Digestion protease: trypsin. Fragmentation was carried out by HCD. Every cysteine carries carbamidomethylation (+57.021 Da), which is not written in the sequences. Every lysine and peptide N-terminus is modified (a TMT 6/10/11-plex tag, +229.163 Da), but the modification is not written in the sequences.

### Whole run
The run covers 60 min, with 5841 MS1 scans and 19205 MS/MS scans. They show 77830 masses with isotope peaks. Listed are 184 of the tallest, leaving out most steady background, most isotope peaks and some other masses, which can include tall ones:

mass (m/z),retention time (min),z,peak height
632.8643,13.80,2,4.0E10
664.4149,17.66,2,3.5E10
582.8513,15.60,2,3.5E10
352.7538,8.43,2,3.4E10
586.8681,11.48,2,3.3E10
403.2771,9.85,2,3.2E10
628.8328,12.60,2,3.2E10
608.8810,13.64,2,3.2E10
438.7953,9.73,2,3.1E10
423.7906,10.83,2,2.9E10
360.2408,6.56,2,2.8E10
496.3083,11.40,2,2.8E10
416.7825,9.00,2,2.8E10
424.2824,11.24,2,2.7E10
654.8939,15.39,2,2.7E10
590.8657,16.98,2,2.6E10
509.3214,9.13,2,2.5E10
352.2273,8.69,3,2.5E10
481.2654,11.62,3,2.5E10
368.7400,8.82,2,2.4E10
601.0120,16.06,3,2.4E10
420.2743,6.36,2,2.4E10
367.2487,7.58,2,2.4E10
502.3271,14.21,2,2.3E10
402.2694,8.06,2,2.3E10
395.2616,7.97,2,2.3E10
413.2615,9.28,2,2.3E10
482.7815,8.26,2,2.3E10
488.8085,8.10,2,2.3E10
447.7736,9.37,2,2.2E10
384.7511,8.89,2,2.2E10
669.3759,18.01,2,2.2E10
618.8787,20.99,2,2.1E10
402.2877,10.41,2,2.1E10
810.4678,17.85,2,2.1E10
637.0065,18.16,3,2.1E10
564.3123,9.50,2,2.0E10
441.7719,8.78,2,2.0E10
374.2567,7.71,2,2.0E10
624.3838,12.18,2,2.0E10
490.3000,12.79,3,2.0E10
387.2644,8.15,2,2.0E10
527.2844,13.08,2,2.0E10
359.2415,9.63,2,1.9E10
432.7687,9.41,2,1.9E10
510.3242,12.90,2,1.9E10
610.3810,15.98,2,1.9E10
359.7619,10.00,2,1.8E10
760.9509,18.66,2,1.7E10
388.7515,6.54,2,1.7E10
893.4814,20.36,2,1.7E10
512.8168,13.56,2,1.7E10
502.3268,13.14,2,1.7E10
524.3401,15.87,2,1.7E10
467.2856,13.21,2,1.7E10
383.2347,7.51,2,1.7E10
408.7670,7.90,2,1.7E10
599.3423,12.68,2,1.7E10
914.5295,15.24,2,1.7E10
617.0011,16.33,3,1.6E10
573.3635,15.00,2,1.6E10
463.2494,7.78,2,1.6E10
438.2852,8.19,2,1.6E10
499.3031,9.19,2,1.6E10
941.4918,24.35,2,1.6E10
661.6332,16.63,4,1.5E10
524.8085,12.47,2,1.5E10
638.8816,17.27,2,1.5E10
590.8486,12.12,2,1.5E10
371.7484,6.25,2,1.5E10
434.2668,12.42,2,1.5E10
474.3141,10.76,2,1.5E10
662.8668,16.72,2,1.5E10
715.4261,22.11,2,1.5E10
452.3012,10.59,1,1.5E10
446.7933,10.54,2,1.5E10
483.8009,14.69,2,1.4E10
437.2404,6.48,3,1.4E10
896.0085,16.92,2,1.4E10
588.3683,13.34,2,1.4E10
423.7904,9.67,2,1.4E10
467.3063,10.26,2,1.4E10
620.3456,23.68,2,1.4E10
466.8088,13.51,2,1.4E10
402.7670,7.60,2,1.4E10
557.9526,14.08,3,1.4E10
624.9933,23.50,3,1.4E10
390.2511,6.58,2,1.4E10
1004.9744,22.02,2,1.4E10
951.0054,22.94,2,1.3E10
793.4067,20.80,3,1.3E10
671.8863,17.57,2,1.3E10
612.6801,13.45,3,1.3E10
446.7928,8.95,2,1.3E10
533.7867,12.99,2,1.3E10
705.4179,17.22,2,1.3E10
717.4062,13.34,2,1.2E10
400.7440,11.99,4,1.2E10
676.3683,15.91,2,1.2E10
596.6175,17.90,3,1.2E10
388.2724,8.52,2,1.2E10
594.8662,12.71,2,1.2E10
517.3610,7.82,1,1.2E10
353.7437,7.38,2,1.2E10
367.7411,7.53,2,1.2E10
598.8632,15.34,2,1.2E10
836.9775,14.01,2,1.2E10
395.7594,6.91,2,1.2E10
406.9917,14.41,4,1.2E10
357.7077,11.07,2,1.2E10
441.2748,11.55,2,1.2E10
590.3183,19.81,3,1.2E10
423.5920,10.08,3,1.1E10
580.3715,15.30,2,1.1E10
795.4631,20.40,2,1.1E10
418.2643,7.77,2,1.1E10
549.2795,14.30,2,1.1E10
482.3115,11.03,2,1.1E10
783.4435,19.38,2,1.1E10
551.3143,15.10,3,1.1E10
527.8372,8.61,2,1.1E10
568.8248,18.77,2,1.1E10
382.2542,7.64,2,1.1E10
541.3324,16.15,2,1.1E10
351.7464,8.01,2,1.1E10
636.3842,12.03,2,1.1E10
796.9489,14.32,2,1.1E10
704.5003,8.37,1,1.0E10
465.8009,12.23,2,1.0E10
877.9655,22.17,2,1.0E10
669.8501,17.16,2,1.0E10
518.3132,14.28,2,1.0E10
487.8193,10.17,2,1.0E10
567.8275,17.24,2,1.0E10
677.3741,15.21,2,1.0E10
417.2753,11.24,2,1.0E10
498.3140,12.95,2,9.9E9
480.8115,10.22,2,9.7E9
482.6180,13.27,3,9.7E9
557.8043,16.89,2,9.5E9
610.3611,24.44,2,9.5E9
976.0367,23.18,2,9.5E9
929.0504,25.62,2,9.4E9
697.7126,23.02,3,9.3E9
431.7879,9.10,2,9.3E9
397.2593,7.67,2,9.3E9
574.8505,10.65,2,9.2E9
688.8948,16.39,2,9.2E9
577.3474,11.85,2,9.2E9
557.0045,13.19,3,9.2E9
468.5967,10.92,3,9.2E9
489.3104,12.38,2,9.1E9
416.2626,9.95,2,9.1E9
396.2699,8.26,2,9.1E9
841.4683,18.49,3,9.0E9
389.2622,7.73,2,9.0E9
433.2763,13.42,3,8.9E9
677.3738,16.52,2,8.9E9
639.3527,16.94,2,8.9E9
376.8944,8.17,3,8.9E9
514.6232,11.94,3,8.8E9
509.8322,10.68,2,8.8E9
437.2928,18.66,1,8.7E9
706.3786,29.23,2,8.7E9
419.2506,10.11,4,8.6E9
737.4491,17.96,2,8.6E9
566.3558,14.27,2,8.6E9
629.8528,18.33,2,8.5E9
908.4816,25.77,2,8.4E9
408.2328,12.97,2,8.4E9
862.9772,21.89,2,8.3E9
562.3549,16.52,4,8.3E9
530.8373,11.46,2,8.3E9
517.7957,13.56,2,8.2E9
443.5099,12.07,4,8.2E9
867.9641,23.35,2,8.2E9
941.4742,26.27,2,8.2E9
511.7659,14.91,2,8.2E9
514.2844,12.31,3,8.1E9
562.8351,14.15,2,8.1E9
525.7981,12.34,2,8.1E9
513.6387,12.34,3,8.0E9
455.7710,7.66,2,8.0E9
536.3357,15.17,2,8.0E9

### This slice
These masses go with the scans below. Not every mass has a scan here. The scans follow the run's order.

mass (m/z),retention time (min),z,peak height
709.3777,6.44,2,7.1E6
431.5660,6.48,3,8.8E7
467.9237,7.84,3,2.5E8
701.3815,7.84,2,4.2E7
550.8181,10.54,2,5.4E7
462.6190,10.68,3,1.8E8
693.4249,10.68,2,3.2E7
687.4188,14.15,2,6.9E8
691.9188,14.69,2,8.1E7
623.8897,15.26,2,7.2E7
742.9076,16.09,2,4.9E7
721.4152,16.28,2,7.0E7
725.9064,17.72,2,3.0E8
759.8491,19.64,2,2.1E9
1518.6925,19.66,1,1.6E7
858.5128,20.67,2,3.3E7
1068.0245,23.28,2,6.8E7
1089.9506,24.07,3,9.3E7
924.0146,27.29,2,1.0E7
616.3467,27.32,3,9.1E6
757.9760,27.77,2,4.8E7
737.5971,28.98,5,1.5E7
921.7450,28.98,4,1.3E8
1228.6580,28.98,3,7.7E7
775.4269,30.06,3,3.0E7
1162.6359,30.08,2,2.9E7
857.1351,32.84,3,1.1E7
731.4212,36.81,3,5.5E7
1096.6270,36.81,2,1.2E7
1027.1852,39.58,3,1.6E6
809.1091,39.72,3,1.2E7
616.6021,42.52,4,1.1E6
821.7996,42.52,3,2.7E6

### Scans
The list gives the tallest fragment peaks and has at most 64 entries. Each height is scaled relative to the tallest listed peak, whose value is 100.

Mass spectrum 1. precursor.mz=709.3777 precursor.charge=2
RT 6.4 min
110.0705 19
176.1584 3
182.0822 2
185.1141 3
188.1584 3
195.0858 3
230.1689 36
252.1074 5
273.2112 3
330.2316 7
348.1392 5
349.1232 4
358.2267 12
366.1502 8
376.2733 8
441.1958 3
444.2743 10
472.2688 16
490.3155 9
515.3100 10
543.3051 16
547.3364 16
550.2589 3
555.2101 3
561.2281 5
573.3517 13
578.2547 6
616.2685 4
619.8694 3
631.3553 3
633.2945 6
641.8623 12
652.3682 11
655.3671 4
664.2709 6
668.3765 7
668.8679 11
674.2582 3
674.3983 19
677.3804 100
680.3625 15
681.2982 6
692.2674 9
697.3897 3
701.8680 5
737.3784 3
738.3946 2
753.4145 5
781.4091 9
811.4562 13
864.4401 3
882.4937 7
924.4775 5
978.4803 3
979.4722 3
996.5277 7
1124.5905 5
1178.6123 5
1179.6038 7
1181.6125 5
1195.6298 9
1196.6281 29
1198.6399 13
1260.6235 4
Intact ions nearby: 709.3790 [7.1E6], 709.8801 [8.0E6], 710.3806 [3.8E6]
Candidate peptides:
1. QNAHTM(+15.99)NK (prob. 0.99)
Assignments: 376.27 y1 | 490.32 y2 | 738.39 y4 | 358.23 b1 | 472.27 b2 | 543.31 b3 | 680.36 b4 | 781.41 b5 | 573.35 y3-CH4SO | 674.40 y4-CH4SO | 811.46 y5-CH4SO | 882.49 y6-CH4SO | 330.23 a1 | 444.27 a2 | 515.31 a3 | 652.37 a4 | 753.41 a5 | 677.38 parent-CH4SO^2 | 110.07 Imm-H | 230.17 whole tag

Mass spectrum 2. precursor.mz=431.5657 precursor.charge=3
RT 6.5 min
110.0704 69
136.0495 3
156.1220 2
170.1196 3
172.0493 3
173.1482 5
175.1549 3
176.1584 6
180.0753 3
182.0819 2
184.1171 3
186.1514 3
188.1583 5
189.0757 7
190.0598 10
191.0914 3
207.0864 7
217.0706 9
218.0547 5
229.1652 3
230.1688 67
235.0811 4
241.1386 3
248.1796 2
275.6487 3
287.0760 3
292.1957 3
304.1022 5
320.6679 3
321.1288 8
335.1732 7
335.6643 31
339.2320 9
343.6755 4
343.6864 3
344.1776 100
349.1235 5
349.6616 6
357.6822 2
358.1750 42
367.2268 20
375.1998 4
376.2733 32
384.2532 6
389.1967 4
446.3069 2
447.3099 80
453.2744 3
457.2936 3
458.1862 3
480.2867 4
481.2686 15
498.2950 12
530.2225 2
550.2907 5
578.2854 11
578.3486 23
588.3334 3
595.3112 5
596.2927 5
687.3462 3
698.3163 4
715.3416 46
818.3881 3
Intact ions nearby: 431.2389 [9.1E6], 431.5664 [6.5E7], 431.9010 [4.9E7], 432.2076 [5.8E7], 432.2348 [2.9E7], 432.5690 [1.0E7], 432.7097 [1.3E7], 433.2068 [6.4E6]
Candidate peptides: unidentified

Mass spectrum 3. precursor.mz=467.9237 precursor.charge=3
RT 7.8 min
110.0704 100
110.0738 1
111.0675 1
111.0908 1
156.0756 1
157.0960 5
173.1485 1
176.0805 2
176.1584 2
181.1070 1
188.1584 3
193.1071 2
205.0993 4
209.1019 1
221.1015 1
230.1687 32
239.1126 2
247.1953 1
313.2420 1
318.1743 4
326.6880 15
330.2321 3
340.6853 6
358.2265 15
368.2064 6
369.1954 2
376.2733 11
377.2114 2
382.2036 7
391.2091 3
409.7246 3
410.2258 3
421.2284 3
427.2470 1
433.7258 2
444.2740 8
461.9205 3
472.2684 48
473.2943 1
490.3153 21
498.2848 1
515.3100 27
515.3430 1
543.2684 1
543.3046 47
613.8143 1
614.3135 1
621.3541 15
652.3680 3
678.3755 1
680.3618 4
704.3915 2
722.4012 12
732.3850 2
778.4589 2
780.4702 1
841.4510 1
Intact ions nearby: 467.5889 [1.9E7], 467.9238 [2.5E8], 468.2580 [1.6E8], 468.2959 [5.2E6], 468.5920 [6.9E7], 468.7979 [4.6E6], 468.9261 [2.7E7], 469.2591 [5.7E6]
Against scan 1, the neutral mass is about 15.99 Da lighter. The peaks in common include that scan's b1, b2, b3, b4, y1 and y2. Shifted by that mass: that scan's y4 to 722.40.
Candidate peptides:
1. QNAHTMNK (prob. 0.99)
Assignments: 376.27 y1 | 490.32 y2 | 621.35 y3 | 722.40 y4 | 358.23 b1 | 472.27 b2 | 543.30 b3 | 680.36 b4 | 340.69 b4^2 | 391.21 b5^2 | 704.39 y4-H2O | 841.45 y5-H2O | 421.23 y5-H2O^2 | 382.20 b5-H2O^2 | 330.23 a1 | 444.27 a2 | 515.31 a3 | 652.37 a4 | 461.92 parent-H2O^3 | 181.11 internal AH-CO | 209.10 internal AH | 221.10 internal HT-H2O | 239.11 internal HT | 110.07 Imm-H | 230.17 whole tag

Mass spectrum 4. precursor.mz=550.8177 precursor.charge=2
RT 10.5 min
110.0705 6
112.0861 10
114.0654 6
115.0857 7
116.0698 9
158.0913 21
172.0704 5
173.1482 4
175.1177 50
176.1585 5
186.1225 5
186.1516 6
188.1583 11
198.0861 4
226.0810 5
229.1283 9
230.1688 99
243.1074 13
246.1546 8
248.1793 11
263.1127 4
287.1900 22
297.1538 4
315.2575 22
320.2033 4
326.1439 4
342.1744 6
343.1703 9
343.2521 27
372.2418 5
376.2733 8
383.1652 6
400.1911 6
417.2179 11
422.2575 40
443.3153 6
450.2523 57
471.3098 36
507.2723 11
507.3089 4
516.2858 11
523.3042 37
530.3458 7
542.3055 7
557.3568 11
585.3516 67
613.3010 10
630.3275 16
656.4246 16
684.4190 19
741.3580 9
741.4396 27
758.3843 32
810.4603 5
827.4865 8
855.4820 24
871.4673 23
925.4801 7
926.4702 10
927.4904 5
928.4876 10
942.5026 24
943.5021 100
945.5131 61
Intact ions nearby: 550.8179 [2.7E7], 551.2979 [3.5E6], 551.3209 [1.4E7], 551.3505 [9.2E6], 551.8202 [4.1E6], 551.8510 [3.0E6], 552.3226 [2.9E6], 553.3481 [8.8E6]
Candidate peptides:
1. LQNVGNAR (prob. 0.99)
Assignments: 175.12 y1 | 246.15 y2 | 417.22 y4 | 516.29 y5 | 630.33 y6 | 758.38 y7 | 343.25 b1 | 471.31 b2 | 585.35 b3 | 684.42 b4 | 741.44 b5 | 855.48 b6 | 158.09 y1-NH3 | 229.13 y2-NH3 | 343.17 y3-NH3 | 400.19 y4-NH3 | 613.30 y6-NH3 | 741.36 y7-NH3 | 315.26 a1 | 443.32 a2 | 557.36 a3 | 656.42 a4 | 827.49 a6 | 542.31 parent-NH3^2 | 243.11 internal GNA | 342.17 internal QNV | 112.09 Imm-R-NH3 | 230.17 whole tag

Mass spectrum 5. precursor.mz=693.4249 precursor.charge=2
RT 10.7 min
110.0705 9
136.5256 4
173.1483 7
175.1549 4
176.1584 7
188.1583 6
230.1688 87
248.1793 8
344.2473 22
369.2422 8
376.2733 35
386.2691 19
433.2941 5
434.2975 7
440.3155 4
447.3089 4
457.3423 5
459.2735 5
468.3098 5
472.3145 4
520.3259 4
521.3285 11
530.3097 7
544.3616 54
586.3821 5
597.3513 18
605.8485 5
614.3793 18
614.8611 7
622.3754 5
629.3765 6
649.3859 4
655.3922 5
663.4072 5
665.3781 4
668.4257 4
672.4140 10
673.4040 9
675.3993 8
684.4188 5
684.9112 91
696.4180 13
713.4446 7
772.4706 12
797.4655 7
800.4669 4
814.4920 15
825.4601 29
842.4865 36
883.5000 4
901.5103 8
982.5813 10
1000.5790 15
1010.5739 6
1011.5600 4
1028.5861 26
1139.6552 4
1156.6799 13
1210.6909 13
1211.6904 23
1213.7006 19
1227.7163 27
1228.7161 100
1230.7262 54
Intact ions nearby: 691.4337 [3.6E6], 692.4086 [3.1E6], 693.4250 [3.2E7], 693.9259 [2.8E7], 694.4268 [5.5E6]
Candidate peptides:
1. RVEVEPAK (prob. 0.99)
Assignments: 376.27 y1 | 447.31 y2 | 544.36 y3 | 673.40 y4 | 772.47 y5 | 901.51 y6 | 1000.58 y7 | 386.27 b1 | 614.38 b3 | 713.44 b4 | 842.49 b5 | 1010.57 b7 | 655.39 y4-H2O | 883.50 y6-H2O | 468.31 b2-NH3 | 597.35 b3-NH3 | 696.42 b4-NH3 | 825.46 b5-NH3 | 457.34 a2 | 586.38 a3 | 814.49 a5 | 982.58 a7 | 684.42 parent-H2O^2 | 684.91 parent-NH3^2 | 230.17 whole tag

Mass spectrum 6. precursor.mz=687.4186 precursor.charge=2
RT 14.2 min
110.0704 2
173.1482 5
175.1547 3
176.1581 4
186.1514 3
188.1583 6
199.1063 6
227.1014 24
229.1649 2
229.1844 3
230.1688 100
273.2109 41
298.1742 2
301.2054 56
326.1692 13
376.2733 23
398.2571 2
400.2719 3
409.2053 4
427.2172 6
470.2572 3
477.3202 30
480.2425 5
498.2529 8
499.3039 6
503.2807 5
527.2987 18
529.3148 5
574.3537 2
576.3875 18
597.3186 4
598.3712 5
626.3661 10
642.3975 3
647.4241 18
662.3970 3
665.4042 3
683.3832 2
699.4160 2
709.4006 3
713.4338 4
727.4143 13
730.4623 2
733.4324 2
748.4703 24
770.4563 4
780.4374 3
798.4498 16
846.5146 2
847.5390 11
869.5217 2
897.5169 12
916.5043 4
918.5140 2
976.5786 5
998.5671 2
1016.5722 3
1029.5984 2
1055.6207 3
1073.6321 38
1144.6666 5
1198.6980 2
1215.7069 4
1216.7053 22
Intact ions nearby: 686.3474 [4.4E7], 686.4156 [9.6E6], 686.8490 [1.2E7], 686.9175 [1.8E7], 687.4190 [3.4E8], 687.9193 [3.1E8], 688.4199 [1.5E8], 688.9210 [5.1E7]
Candidate peptides:
1. APEVTAVTK (prob. 0.99)
Assignments: 376.27 y1 | 477.32 y2 | 576.39 y3 | 647.42 y4 | 748.47 y5 | 847.54 y6 | 976.58 y7 | 1073.63 y8 | 301.21 b1 | 398.26 b2 | 527.30 b3 | 626.37 b4 | 727.41 b5 | 798.45 b6 | 897.52 b7 | 998.57 b8 | 730.46 y5-H2O | 1055.62 y8-H2O | 709.40 b5-H2O | 780.44 b6-H2O | 273.21 a1 | 499.30 a3 | 598.37 a4 | 699.42 a5 | 770.46 a6 | 869.52 a7 | 199.11 internal PE-CO | 227.10 internal PE | 326.17 internal PEV | 427.22 internal PEVT | 498.25 internal PEVTA | 597.32 internal PEVTAV | 230.17 whole tag

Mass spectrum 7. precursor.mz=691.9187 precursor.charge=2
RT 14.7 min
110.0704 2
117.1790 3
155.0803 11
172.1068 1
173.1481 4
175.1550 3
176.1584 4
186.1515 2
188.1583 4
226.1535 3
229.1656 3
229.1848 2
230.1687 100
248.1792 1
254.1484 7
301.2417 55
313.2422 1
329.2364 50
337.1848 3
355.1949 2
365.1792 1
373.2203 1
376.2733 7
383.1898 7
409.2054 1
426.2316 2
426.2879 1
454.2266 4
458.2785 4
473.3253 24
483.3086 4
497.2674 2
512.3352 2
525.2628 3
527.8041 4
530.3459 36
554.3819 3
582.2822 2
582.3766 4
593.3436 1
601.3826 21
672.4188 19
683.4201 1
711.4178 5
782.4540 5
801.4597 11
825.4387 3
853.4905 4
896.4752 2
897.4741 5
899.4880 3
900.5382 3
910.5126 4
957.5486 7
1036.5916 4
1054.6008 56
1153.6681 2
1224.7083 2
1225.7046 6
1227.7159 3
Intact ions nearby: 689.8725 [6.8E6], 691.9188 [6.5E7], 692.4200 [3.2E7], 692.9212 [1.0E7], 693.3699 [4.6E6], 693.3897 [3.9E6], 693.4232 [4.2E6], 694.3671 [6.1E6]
Candidate peptides:
1. VPGVEAAGPK (prob. 0.99)
Assignments: 376.27 y1 | 473.33 y2 | 530.35 y3 | 601.38 y4 | 672.42 y5 | 801.46 y6 | 957.55 y8 | 1054.60 y9 | 527.80 y9^2 | 329.24 b1 | 426.29 b2 | 483.31 b3 | 582.38 b4 | 711.42 b5 | 782.45 b6 | 853.49 b7 | 910.51 b8 | 512.34 y3-H2O | 1036.59 y9-H2O | 301.24 a1 | 554.38 a4 | 683.42 a5 | 155.08 internal PG | 254.15 internal PGV | 383.19 internal PGVE | 454.23 internal PGVEA | 525.26 internal PGVEAA | 230.17 whole tag

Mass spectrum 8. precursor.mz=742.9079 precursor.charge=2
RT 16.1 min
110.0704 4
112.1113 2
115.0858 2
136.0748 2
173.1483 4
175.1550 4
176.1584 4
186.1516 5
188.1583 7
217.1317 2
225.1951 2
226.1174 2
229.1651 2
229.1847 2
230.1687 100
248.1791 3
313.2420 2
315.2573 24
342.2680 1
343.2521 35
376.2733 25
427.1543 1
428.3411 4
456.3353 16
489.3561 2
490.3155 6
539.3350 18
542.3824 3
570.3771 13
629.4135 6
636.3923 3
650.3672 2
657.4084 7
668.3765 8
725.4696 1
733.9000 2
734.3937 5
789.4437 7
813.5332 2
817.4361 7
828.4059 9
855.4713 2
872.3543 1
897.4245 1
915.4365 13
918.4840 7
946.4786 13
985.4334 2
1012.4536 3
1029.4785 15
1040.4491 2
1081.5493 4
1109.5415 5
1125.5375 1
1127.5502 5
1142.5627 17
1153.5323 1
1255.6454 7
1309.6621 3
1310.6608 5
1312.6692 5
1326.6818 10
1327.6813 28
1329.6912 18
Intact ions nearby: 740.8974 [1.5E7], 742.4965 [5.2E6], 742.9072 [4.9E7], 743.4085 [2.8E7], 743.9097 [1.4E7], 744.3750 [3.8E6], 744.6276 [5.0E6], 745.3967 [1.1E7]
Candidate peptides:
1. LLNSCEYK (prob. 0.99)
Assignments: 376.27 y1 | 539.34 y2 | 668.38 y3 | 828.41 y4 | 915.44 y5 | 1029.48 y6 | 1142.56 y7 | 343.25 b1 | 456.34 b2 | 570.38 b3 | 657.41 b4 | 817.44 b5 | 946.48 b6 | 1109.54 b7 | 650.37 y3-H2O | 897.42 y5-H2O | 1012.45 y6-NH3 | 1125.54 y7-NH3 | 315.26 a1 | 428.34 a2 | 542.38 a3 | 629.41 a4 | 789.44 a5 | 918.48 a6 | 1081.55 a7 | 733.90 parent-H2O^2 | 734.39 parent-NH3^2 | 136.07 Imm-Y | 230.17 whole tag

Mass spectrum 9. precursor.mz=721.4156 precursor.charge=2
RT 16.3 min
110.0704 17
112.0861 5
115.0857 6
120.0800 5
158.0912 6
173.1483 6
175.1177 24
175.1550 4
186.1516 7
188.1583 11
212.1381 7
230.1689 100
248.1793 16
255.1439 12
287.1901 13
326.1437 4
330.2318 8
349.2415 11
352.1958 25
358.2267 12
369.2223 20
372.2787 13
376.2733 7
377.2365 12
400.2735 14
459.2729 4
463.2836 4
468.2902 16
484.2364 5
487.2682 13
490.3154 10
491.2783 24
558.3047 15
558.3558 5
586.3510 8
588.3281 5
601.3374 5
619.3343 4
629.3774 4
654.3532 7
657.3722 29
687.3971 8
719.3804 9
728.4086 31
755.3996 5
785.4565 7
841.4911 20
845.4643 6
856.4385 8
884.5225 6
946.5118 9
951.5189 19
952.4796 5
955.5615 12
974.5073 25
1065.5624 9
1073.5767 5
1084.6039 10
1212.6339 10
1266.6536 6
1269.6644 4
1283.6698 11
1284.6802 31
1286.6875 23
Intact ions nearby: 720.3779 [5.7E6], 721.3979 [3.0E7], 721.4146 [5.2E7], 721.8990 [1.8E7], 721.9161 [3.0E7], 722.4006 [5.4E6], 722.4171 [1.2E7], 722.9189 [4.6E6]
Candidate peptides:
1. QEAVALLQGQR (prob. 0.99)
Assignments: 175.12 y1 | 601.34 y5 | 785.46 y7 | 884.52 y8 | 955.56 y9 | 1084.60 y10 | 358.23 b1 | 487.27 b2 | 558.30 b3 | 657.37 b4 | 728.41 b5 | 841.49 b6 | 158.09 y1-NH3 | 330.23 a1 | 459.27 a2 | 629.38 a4 | 112.09 Imm-R-NH3 | 230.17 whole tag

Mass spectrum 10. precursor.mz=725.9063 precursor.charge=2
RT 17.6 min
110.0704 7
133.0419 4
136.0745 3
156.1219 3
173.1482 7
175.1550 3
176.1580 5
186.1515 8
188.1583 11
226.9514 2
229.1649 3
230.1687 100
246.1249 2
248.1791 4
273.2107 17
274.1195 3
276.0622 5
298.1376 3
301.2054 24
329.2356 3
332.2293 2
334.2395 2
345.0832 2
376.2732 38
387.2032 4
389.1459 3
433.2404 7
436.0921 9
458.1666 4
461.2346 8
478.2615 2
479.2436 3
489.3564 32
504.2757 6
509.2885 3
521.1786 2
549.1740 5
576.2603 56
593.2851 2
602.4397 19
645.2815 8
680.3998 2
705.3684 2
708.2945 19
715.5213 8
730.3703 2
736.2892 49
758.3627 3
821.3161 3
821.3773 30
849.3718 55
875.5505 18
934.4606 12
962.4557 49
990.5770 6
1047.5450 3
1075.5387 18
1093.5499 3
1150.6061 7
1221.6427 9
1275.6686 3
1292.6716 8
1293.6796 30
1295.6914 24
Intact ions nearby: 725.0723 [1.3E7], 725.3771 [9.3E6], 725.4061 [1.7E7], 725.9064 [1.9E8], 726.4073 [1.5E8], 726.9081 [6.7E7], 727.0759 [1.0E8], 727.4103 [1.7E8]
Candidate peptides:
1. ACN(+0.98)CLLLK (prob. 0.99)
Assignments: 376.27 y1 | 489.36 y2 | 602.44 y3 | 715.52 y4 | 875.55 y5 | 990.58 y6 | 1150.61 y7 | 301.21 b1 | 461.23 b2 | 576.26 b3 | 736.29 b4 | 849.37 b5 | 962.46 b6 | 1075.54 b7 | 273.21 a1 | 433.24 a2 | 708.29 a4 | 821.38 a5 | 934.46 a6 | 1047.55 a7 | 246.12 internal CL-CO | 274.12 internal CL | 276.06 internal CN(+0.98) | 387.20 internal CLL | 389.15 internal N(+0.98)CL | 436.09 internal CN(+0.98)C | 549.17 internal CN(+0.98)CL | 133.04 Imm-C(cam) | 230.17 whole tag

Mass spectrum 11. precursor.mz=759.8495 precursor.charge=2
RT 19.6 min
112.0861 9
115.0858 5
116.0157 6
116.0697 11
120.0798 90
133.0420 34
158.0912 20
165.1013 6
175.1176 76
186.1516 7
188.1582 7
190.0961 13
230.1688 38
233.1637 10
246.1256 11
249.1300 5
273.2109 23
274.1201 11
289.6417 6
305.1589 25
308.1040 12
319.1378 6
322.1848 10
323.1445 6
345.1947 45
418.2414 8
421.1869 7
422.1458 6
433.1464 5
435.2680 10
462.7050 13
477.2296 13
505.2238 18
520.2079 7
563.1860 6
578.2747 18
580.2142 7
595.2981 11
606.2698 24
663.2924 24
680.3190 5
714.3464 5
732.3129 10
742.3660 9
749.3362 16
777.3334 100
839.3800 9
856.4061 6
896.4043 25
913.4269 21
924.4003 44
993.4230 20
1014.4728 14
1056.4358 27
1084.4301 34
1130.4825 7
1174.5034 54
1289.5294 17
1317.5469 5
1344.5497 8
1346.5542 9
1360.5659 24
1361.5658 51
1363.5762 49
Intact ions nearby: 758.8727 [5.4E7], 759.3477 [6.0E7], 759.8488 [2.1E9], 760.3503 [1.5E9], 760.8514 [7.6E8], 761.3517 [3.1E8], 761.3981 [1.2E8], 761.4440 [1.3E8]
Candidate peptides:
1. DCTGNFCLFR (prob. 0.99)
Assignments: 175.12 y1 | 322.18 y2 | 435.27 y3 | 595.30 y4 | 742.37 y5 | 856.41 y6 | 913.43 y7 | 1014.47 y8 | 1174.50 y9 | 345.19 b1 | 505.22 b2 | 606.27 b3 | 663.29 b4 | 777.33 b5 | 924.40 b6 | 1084.43 b7 | 158.09 y1-NH3 | 305.16 y2-NH3 | 418.24 y3-NH3 | 839.38 y6-NH3 | 896.40 y7-NH3 | 477.23 a2 | 578.27 a3 | 749.34 a5 | 1056.44 a7 | 246.13 internal CL-CO | 274.12 internal CL | 308.10 internal FC | 319.14 internal GNF | 421.19 internal FCL | 422.15 internal NFC | 433.15 internal CTGN | 112.09 Imm-R-NH3 | 120.08 Imm-F | 133.04 Imm-C(cam) | 230.17 whole tag

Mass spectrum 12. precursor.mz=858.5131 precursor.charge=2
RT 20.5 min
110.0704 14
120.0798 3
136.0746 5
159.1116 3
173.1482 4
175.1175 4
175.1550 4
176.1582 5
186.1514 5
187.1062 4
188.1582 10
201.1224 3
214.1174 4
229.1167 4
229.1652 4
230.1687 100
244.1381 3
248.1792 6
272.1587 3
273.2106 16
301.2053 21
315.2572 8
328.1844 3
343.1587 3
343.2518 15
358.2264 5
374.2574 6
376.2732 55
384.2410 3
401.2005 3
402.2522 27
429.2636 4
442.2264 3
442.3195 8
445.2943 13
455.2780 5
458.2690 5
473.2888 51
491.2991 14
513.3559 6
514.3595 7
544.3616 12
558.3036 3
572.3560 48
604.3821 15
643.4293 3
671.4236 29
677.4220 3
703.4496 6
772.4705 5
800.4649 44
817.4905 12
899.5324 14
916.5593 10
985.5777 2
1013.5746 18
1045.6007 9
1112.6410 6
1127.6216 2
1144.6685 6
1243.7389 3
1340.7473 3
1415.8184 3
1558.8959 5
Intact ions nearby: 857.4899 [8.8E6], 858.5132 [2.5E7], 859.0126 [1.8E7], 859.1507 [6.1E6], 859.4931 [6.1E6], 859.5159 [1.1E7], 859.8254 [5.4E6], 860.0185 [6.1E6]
Candidate peptides:
1. ATAVVEVNVLDK (prob. 0.99)
Assignments: 376.27 y1 | 491.30 y2 | 604.38 y3 | 703.45 y4 | 817.49 y5 | 916.56 y6 | 1045.60 y7 | 1144.67 y8 | 1243.74 y9 | 1415.82 y11 | 301.21 b1 | 402.25 b2 | 473.29 b3 | 572.36 b4 | 671.42 b5 | 800.46 b6 | 899.53 b7 | 1013.57 b8 | 1112.64 b9 | 1340.75 b11 | 384.24 b2-H2O | 455.28 b3-H2O | 273.21 a1 | 374.26 a2 | 445.29 a3 | 544.36 a4 | 643.43 a5 | 772.47 a6 | 985.58 a8 | 201.12 internal VE-CO | 214.12 internal VN | 229.12 internal VE | 272.16 internal TAV | 328.18 internal VVE | 343.16 internal EVN | 442.23 internal VEVN | 230.17 whole tag

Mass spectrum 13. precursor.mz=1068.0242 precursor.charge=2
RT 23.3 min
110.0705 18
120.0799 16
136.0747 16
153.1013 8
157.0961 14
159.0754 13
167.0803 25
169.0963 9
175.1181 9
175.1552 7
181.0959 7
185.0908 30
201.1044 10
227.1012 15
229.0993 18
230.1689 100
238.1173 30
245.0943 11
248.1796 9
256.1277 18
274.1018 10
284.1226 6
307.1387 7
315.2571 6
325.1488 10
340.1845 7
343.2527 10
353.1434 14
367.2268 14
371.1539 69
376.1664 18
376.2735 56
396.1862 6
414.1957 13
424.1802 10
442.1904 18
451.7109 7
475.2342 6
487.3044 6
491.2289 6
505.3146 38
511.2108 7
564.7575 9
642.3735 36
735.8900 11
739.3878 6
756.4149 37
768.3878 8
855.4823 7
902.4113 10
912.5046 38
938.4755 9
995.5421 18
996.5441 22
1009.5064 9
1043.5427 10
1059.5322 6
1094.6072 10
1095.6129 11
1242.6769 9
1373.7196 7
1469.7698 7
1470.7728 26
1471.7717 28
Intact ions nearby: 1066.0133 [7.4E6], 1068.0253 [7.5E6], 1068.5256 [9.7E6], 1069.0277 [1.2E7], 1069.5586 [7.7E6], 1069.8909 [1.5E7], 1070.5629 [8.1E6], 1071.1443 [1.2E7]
Candidate peptides: unknown

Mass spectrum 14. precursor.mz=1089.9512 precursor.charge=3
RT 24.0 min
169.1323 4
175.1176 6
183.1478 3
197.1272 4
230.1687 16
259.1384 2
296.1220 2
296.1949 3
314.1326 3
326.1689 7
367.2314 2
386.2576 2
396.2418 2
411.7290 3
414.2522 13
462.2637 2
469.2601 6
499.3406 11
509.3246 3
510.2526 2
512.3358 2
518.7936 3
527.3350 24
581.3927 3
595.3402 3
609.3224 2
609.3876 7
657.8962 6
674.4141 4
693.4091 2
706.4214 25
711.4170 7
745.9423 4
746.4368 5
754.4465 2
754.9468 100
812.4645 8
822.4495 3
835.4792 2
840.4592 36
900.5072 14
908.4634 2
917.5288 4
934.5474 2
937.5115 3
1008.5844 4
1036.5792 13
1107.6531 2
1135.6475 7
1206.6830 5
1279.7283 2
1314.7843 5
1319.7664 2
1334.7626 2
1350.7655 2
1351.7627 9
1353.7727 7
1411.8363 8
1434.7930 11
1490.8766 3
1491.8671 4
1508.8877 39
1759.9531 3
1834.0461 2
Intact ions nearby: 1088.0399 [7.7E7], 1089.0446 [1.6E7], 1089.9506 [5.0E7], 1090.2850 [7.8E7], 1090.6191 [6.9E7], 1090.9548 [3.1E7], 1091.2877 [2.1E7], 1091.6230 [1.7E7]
Candidate peptides:
1. PSLPSEPVVALDPIDPPGKPEVISVTR (prob. 0.99)
Assignments: 175.12 y1 | 462.26 y4 | 674.41 y6 | 900.51 y8 | 1314.78 y10 | 657.90 y10^2 | 1411.84 y11 | 706.42 y11^2 | 1508.89 y12 | 754.95 y12^2 | 812.46 y13^2 | 1834.05 y15 | 917.53 y15^2 | 414.25 b2 | 527.34 b3 | 711.42 b5 | 840.46 b6 | 937.51 b7 | 1036.58 b8 | 1135.65 b9 | 1206.68 b10 | 1319.77 b11 | 1434.79 b12 | 1759.95 b15 | 259.14 y2-NH3 | 1490.88 y12-H2O | 1491.87 y12-NH3 | 745.94 y12-H2O^2 | 746.44 y12-NH3^2 | 396.24 b2-H2O | 509.32 b3-H2O | 693.41 b5-H2O | 822.45 b6-H2O | 386.26 a2 | 499.34 a3 | 1008.58 a8 | 1107.65 a9 | 169.13 internal PV-CO | 197.13 internal PV | 296.12 internal PSE-H2O | 296.19 internal PVV | 314.13 internal PSE | 326.17 internal EPV | 367.23 internal PVVA | 510.25 internal PSEPV | 512.34 internal PGK | 595.34 internal PVVALD | 609.32 internal PSEPVV | 609.39 internal PPGK | 835.48 internal PPGKPE | 230.17 whole tag

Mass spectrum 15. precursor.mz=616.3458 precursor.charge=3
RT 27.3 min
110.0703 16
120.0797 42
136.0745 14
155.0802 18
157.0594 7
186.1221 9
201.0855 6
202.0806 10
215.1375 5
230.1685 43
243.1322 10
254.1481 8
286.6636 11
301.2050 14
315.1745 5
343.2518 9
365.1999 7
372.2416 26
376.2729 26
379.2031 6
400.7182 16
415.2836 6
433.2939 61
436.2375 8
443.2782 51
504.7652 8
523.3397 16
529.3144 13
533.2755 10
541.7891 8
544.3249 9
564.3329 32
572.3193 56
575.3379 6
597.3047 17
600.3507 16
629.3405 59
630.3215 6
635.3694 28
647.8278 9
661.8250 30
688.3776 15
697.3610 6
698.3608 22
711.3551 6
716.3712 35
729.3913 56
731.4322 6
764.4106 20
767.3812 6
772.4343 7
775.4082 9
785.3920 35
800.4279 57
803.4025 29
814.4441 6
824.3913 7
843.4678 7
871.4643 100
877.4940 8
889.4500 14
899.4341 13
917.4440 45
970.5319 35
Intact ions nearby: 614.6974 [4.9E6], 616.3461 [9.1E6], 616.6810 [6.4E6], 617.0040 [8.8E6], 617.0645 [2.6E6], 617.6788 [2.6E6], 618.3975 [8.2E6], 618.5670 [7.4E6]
Candidate peptides:
1. IGEAEAAVIEAMGK (prob. 0.99)
Assignments: 376.27 y1 | 433.29 y2 | 564.33 y3 | 635.37 y4 | 764.41 y5 | 877.49 y6 | 343.25 b1 | 529.31 b3 | 600.35 b4 | 729.39 b5 | 800.43 b6 | 871.46 b7 | 970.53 b8 | 415.28 y2-H2O | 772.43 a6 | 843.47 a7 | 230.17 whole tag

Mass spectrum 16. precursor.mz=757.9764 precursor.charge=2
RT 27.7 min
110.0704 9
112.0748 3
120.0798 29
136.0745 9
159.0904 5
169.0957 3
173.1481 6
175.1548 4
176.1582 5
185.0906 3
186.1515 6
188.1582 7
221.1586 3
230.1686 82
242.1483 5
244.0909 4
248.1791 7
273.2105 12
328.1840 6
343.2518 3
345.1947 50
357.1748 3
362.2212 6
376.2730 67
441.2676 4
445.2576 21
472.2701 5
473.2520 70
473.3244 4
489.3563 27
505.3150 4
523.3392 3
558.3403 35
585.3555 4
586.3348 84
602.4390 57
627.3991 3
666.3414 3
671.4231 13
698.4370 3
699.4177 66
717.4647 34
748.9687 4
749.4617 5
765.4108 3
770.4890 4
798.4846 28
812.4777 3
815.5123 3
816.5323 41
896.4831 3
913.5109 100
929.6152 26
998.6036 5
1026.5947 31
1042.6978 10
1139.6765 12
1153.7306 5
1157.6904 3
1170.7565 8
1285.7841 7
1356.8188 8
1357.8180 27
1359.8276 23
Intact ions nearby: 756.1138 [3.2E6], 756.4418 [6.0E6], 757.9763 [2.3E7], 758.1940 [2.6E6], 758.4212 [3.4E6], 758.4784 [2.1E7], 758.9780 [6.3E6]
Candidate peptides:
1. DQLIVDLLK (prob. 0.99)
Assignments: 376.27 y1 | 489.36 y2 | 602.44 y3 | 717.46 y4 | 816.53 y5 | 929.62 y6 | 1042.70 y7 | 1170.76 y8 | 345.19 b1 | 473.25 b2 | 586.33 b3 | 699.42 b4 | 798.48 b5 | 913.51 b6 | 1026.59 b7 | 1139.68 b8 | 1153.73 y8-NH3 | 896.48 b6-NH3 | 445.26 a2 | 558.34 a3 | 671.42 a4 | 770.49 a5 | 998.60 a7 | 748.97 parent-H2O^2 | 749.46 parent-NH3^2 | 242.15 internal QL | 328.18 internal IVD | 441.27 internal LIVD | 230.17 whole tag

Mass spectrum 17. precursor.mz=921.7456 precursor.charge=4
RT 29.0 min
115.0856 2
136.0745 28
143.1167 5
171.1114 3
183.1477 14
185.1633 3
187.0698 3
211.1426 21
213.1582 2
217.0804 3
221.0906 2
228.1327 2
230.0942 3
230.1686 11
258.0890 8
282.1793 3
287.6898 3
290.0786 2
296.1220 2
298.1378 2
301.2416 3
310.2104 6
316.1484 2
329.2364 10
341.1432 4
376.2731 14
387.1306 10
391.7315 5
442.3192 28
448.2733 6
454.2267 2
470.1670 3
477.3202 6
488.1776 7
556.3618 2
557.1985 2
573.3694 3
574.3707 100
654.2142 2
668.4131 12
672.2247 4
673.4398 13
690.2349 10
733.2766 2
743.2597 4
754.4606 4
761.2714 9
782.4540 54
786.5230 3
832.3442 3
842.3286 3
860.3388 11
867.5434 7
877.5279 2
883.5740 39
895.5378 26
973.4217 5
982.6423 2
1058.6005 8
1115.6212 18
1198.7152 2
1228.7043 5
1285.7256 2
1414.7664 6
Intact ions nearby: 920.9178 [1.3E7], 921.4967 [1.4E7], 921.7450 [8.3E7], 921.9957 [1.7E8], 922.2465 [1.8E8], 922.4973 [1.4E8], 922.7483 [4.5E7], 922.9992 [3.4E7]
Candidate peptides:
1. VLPENIYGIGEPCETSDAVLVSEVPLVPTK (prob. 0.99)
Assignments: 376.27 y1 | 477.32 y2 | 574.37 y3 | 287.69 y3^2 | 673.44 y4 | 786.52 y5 | 883.57 y6 | 982.64 y7 | 1198.72 y9 | 329.24 b1 | 442.32 b2 | 668.41 b4 | 782.45 b5 | 895.54 b6 | 1058.60 b7 | 1115.62 b8 | 1228.70 b9 | 1285.73 b10 | 1414.77 b11 | 556.36 y3-H2O | 877.53 b6-H2O | 301.24 a1 | 754.46 a5 | 867.54 a6 | 143.12 internal GI-CO | 171.11 internal GI | 183.15 internal LP-CO | 185.16 internal VL-CO | 187.07 internal GE | 211.14 internal LP | 213.16 internal VL | 217.08 internal SE | 221.09 internal YG | 228.13 internal NI | 230.09 internal PC-CO | 258.09 internal PC | 290.08 internal CE | 298.14 internal VSE-H2O | 310.21 internal VPL | 316.15 internal VSE | 341.14 internal PEN | 387.13 internal EPC | 454.23 internal LPEN | 488.18 internal PCET | 690.23 internal PCETSD | 136.07 Imm-Y | 230.17 whole tag

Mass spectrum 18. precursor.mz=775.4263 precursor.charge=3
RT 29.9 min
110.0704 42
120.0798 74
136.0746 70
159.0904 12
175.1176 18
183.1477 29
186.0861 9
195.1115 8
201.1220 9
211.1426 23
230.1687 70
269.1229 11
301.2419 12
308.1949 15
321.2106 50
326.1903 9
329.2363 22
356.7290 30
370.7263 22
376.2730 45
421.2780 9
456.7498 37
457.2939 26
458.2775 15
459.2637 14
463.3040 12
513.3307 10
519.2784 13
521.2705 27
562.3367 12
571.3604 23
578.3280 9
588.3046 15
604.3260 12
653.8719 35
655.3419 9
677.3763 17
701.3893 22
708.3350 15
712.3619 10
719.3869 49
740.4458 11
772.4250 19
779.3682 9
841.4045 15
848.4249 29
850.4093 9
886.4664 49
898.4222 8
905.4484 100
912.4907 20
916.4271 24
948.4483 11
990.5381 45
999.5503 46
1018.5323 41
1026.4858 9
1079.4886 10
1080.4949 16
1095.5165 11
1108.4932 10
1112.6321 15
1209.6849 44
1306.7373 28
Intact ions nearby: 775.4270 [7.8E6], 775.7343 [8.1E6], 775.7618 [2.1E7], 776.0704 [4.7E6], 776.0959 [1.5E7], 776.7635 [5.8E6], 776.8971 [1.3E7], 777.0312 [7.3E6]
Candidate peptides:
1. VQFDEGLPPILNALEVQGR (prob. 0.99)
Assignments: 175.12 y1 | 459.26 y4 | 588.30 y5 | 701.39 y6 | 772.43 y7 | 886.47 y8 | 999.55 y9 | 1112.63 y10 | 1209.68 y11 | 1306.74 y12 | 653.87 y12^2 | 329.24 b1 | 457.29 b2 | 719.39 b4 | 848.42 b5 | 905.45 b6 | 1018.53 b7 | 301.24 a1 | 990.54 a7 | 183.15 internal LP-CO | 186.09 internal NA | 195.11 internal PP | 211.14 internal LP | 308.19 internal LPP | 421.28 internal LPPI | 120.08 Imm-F | 230.17 whole tag

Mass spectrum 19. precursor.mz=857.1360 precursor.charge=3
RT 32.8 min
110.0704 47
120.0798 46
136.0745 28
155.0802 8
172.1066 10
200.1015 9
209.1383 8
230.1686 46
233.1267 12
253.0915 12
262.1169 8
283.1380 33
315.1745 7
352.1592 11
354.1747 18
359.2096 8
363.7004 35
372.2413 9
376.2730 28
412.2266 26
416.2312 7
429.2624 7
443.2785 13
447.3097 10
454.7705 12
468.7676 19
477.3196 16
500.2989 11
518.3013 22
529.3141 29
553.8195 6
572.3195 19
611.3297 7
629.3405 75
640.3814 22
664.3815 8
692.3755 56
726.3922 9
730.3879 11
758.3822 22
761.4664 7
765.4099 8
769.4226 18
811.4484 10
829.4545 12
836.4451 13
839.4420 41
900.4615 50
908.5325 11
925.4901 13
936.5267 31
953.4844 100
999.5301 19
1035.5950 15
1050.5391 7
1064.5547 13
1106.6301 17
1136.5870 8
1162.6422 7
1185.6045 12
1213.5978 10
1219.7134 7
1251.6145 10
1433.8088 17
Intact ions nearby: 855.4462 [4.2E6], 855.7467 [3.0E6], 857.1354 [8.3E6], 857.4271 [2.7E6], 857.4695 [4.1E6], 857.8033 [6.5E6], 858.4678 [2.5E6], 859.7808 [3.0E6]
Candidate peptides:
1. AAAEGPPIVALVDHVMEYTK (prob. 0.99)
Assignments: 376.27 y1 | 477.32 y2 | 640.38 y3 | 769.42 y4 | 900.46 y5 | 999.53 y6 | 1136.59 y7 | 1251.61 y8 | 372.24 b2 | 443.28 b3 | 572.32 b4 | 629.34 b5 | 726.39 b6 | 936.53 b8 | 1035.60 b9 | 1106.63 b10 | 1219.71 b11 | 1433.81 b13 | 611.33 b5-H2O | 908.53 a8 | 352.16 internal VDH | 110.07 Imm-H | 136.07 Imm-Y | 230.17 whole tag

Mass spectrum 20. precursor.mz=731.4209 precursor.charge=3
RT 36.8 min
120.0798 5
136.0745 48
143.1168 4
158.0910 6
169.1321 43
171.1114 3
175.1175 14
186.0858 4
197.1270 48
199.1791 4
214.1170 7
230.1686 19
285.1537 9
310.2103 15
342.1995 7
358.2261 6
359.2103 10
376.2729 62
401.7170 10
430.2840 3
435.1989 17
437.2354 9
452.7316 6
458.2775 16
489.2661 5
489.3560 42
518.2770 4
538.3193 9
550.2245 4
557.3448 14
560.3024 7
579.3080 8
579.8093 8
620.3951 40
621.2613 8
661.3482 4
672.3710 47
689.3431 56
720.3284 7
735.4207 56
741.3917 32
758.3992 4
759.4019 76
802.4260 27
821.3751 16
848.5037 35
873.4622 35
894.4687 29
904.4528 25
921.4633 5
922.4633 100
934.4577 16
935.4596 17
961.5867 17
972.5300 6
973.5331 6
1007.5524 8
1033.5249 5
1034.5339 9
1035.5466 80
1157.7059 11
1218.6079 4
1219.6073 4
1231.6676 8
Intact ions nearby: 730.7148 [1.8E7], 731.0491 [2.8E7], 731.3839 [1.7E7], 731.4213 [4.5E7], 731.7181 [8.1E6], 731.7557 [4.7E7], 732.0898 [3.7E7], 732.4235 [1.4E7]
Candidate peptides:
1. EVVDSYLPVILDMIK (prob. 0.99)
Assignments: 376.27 y1 | 489.36 y2 | 620.40 y3 | 735.42 y4 | 848.50 y5 | 961.59 y6 | 1157.71 y8 | 359.21 b1 | 458.28 b2 | 557.34 b3 | 672.37 b4 | 759.40 b5 | 922.46 b6 | 1035.55 b7 | 1231.67 b9 | 741.39 b5-H2O | 904.45 b6-H2O | 430.28 a2 | 894.47 a6 | 1007.55 a7 | 169.13 internal PV-CO | 197.13 internal PV | 310.21 internal LPV | 342.20 internal ILD | 538.32 internal PVILD | 136.07 Imm-Y | 230.17 whole tag
Likely co-fragmented peptide: QMAEIAVNAVLTVADMER/3 at m/z 730.72, with 175.12 y1 | 435.20 y3 | 489.27 b2 | 550.22 y4 | 560.30 b3 | 621.26 y5 | 689.34 b4 | 720.33 y6 | 802.43 b5 | 821.38 y7 | 873.46 b6 | 934.46 y8 | 972.53 b7 | 1033.52 y9 | 1218.61 y11

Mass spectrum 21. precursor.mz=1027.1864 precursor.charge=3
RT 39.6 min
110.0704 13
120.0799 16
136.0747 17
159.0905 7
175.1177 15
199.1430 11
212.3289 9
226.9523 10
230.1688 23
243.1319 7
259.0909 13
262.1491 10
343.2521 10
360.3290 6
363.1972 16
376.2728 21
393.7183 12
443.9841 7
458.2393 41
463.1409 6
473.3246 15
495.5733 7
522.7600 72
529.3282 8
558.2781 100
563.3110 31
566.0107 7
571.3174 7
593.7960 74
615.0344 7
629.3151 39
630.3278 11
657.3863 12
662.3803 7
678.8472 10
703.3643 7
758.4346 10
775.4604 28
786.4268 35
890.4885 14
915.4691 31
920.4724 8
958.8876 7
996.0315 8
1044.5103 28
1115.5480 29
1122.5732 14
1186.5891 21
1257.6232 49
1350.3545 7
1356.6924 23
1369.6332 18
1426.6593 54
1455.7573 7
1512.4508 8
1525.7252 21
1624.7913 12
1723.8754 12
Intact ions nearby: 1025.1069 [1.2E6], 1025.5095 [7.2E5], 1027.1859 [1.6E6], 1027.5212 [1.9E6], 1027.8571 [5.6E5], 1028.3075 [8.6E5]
Candidate peptides:
1. LWQEEEAAAVVVVGSCMTDLVSLTSR (prob. 0.99)
Assignments: 175.12 y1 | 262.15 y2 | 363.20 y3 | 563.31 y5 | 662.38 y6 | 775.46 y7 | 890.49 y8 | 1122.57 y10 | 1369.63 y12 | 1426.66 y13 | 1525.73 y14 | 1624.79 y15 | 1723.88 y16 | 343.25 b1 | 529.33 b2 | 657.39 b3 | 786.43 b4 | 915.47 b5 | 1044.51 b6 | 1115.55 b7 | 1186.59 b8 | 1257.62 b9 | 1356.69 b10 | 1455.76 b11 | 758.43 y7-NH3 | 199.14 internal VV | 259.09 internal EE | 159.09 Imm-W | 230.17 whole tag

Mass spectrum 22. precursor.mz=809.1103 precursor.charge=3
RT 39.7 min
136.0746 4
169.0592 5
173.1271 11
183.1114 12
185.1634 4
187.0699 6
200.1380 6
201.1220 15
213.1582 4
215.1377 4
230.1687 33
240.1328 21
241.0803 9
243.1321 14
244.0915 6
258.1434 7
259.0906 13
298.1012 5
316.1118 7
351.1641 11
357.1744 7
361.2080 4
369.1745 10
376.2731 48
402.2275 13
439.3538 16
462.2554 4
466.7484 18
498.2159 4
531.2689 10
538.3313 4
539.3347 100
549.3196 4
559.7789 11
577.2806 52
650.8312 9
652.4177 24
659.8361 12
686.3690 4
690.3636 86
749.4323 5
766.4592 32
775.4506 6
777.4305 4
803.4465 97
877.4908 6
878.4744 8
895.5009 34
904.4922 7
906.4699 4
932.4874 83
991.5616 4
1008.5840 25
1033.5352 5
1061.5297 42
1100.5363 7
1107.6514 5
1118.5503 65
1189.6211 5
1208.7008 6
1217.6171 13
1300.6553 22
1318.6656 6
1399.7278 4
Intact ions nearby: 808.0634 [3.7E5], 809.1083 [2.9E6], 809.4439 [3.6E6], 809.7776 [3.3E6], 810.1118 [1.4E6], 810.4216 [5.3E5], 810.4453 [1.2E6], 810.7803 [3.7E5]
Candidate peptides:
1. MTDLLEEGVTVIENIYK (prob. 0.99)
Assignments: 376.27 y1 | 539.33 y2 | 652.42 y3 | 766.46 y4 | 895.50 y5 | 1008.58 y6 | 1107.65 y7 | 1208.70 y8 | 361.21 b1 | 462.26 b2 | 577.28 b3 | 690.36 b4 | 803.45 b5 | 932.49 b6 | 1061.53 b7 | 1118.55 b8 | 1217.62 b9 | 1318.67 b10 | 749.43 y4-NH3 | 877.49 y5-H2O | 878.47 y5-NH3 | 991.56 y6-NH3 | 1100.54 b8-H2O | 1300.66 b10-H2O | 1399.73 b11-H2O | 775.45 a5 | 904.49 a6 | 1033.54 a7 | 1189.62 a9 | 169.06 internal EG-H2O | 173.13 internal VT-CO | 183.11 internal VT-H2O | 185.16 internal VI-CO | 187.07 internal EG | 201.12 internal VT | 213.16 internal VI | 215.14 internal LE-CO | 240.13 internal GVT-H2O | 241.08 internal EE-H2O | 243.13 internal LE | 244.09 internal EN | 258.14 internal GVT | 259.09 internal EE | 298.10 internal EEG-H2O | 316.11 internal EEG | 357.17 internal IEN | 136.07 Imm-Y | 230.17 whole tag

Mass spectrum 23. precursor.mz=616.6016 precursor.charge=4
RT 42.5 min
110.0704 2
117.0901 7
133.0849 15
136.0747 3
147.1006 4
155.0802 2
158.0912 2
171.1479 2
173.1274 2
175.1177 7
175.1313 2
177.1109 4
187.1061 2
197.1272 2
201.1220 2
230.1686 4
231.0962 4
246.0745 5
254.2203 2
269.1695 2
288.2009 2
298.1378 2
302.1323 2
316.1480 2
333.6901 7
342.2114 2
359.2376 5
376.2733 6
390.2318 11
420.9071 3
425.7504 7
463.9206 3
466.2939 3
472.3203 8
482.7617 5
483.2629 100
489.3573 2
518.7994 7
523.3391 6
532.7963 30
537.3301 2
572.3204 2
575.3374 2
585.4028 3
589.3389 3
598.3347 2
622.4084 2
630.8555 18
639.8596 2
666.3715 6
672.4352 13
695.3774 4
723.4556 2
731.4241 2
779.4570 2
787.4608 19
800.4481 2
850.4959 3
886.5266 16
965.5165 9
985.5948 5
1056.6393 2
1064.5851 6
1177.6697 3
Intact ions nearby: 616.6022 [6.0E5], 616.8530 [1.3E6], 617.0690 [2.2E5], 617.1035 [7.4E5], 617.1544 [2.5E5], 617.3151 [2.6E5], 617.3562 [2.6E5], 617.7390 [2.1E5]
Candidate peptides:
1. VHAELADVLTEAVVDSILAIR (prob. 0.99)
Assignments: 175.12 y1 | 288.20 y2 | 359.24 y3 | 472.32 y4 | 585.40 y5 | 672.44 y6 | 787.46 y7 | 886.53 y8 | 985.59 y9 | 1056.64 y10 | 466.29 b2 | 537.33 b3 | 269.17 b3^2 | 666.37 b4 | 333.69 b4^2 | 779.46 b5 | 390.23 b5^2 | 850.50 b6 | 425.75 b6^2 | 965.52 b7 | 483.26 b7^2 | 1064.59 b8 | 532.80 b8^2 | 1177.67 b9 | 589.34 b9^2 | 639.86 b10^2 | 158.09 y1-NH3 | 342.21 y3-NH3 | 630.86 b10-H2O^2 | 695.38 b11-H2O^2 | 173.13 internal SI-CO | 201.12 internal SI | 231.10 internal TE | 298.14 internal DSI-H2O | 302.13 internal TEA | 316.15 internal DSI | 110.07 Imm-H | 230.17 whole tag

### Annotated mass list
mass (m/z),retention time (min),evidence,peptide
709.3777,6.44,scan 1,QNAHTM(+15.99)NK
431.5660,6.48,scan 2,unassigned
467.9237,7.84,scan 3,QNAHTMNK
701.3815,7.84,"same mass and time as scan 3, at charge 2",QNAHTMNK
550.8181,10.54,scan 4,LQNVGNAR
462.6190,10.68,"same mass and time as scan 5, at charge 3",RVEVEPAK
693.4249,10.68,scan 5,RVEVEPAK
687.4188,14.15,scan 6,APEVTAVTK
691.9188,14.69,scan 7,VPGVEAAGPK
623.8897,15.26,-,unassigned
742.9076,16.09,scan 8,LLNSCEYK
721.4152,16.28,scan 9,QEAVALLQGQR
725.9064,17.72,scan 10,ACN(+0.98)CLLLK
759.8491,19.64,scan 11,DCTGNFCLFR
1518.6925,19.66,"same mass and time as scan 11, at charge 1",DCTGNFCLFR
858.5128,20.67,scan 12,ATAVVEVNVLDK
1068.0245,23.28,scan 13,unassigned
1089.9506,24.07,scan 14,PSLPSEPVVALDPIDPPGKPEVISVTR
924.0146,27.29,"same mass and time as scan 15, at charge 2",IGEAEAAVIEAMGK
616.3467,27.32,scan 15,IGEAEAAVIEAMGK
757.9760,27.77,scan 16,DQLIVDLLK
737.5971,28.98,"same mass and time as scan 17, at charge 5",VLPENIYGIGEPCETSDAVLVSEVPLVPTK
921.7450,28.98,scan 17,VLPENIYGIGEPCETSDAVLVSEVPLVPTK
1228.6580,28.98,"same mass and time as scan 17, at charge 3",VLPENIYGIGEPCETSDAVLVSEVPLVPTK
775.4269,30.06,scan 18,VQFDEGLPPILNALEVQGR
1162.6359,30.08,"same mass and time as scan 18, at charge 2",VQFDEGLPPILNALEVQGR
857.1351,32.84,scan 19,AAAEGPPIVALVDHVMEYTK
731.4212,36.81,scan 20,EVVDSYLPVILDMIK
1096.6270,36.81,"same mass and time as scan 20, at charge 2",EVVDSYLPVILDMIK
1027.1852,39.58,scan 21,LWQEEEAAAVVVVGSCMTDLVSLTSR
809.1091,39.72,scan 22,MTDLLEEGVTVIENIYK
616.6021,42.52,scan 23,VHAELADVLTEAVVDSILAIR
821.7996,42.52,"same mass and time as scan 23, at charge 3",VHAELADVLTEAVVDSILAIR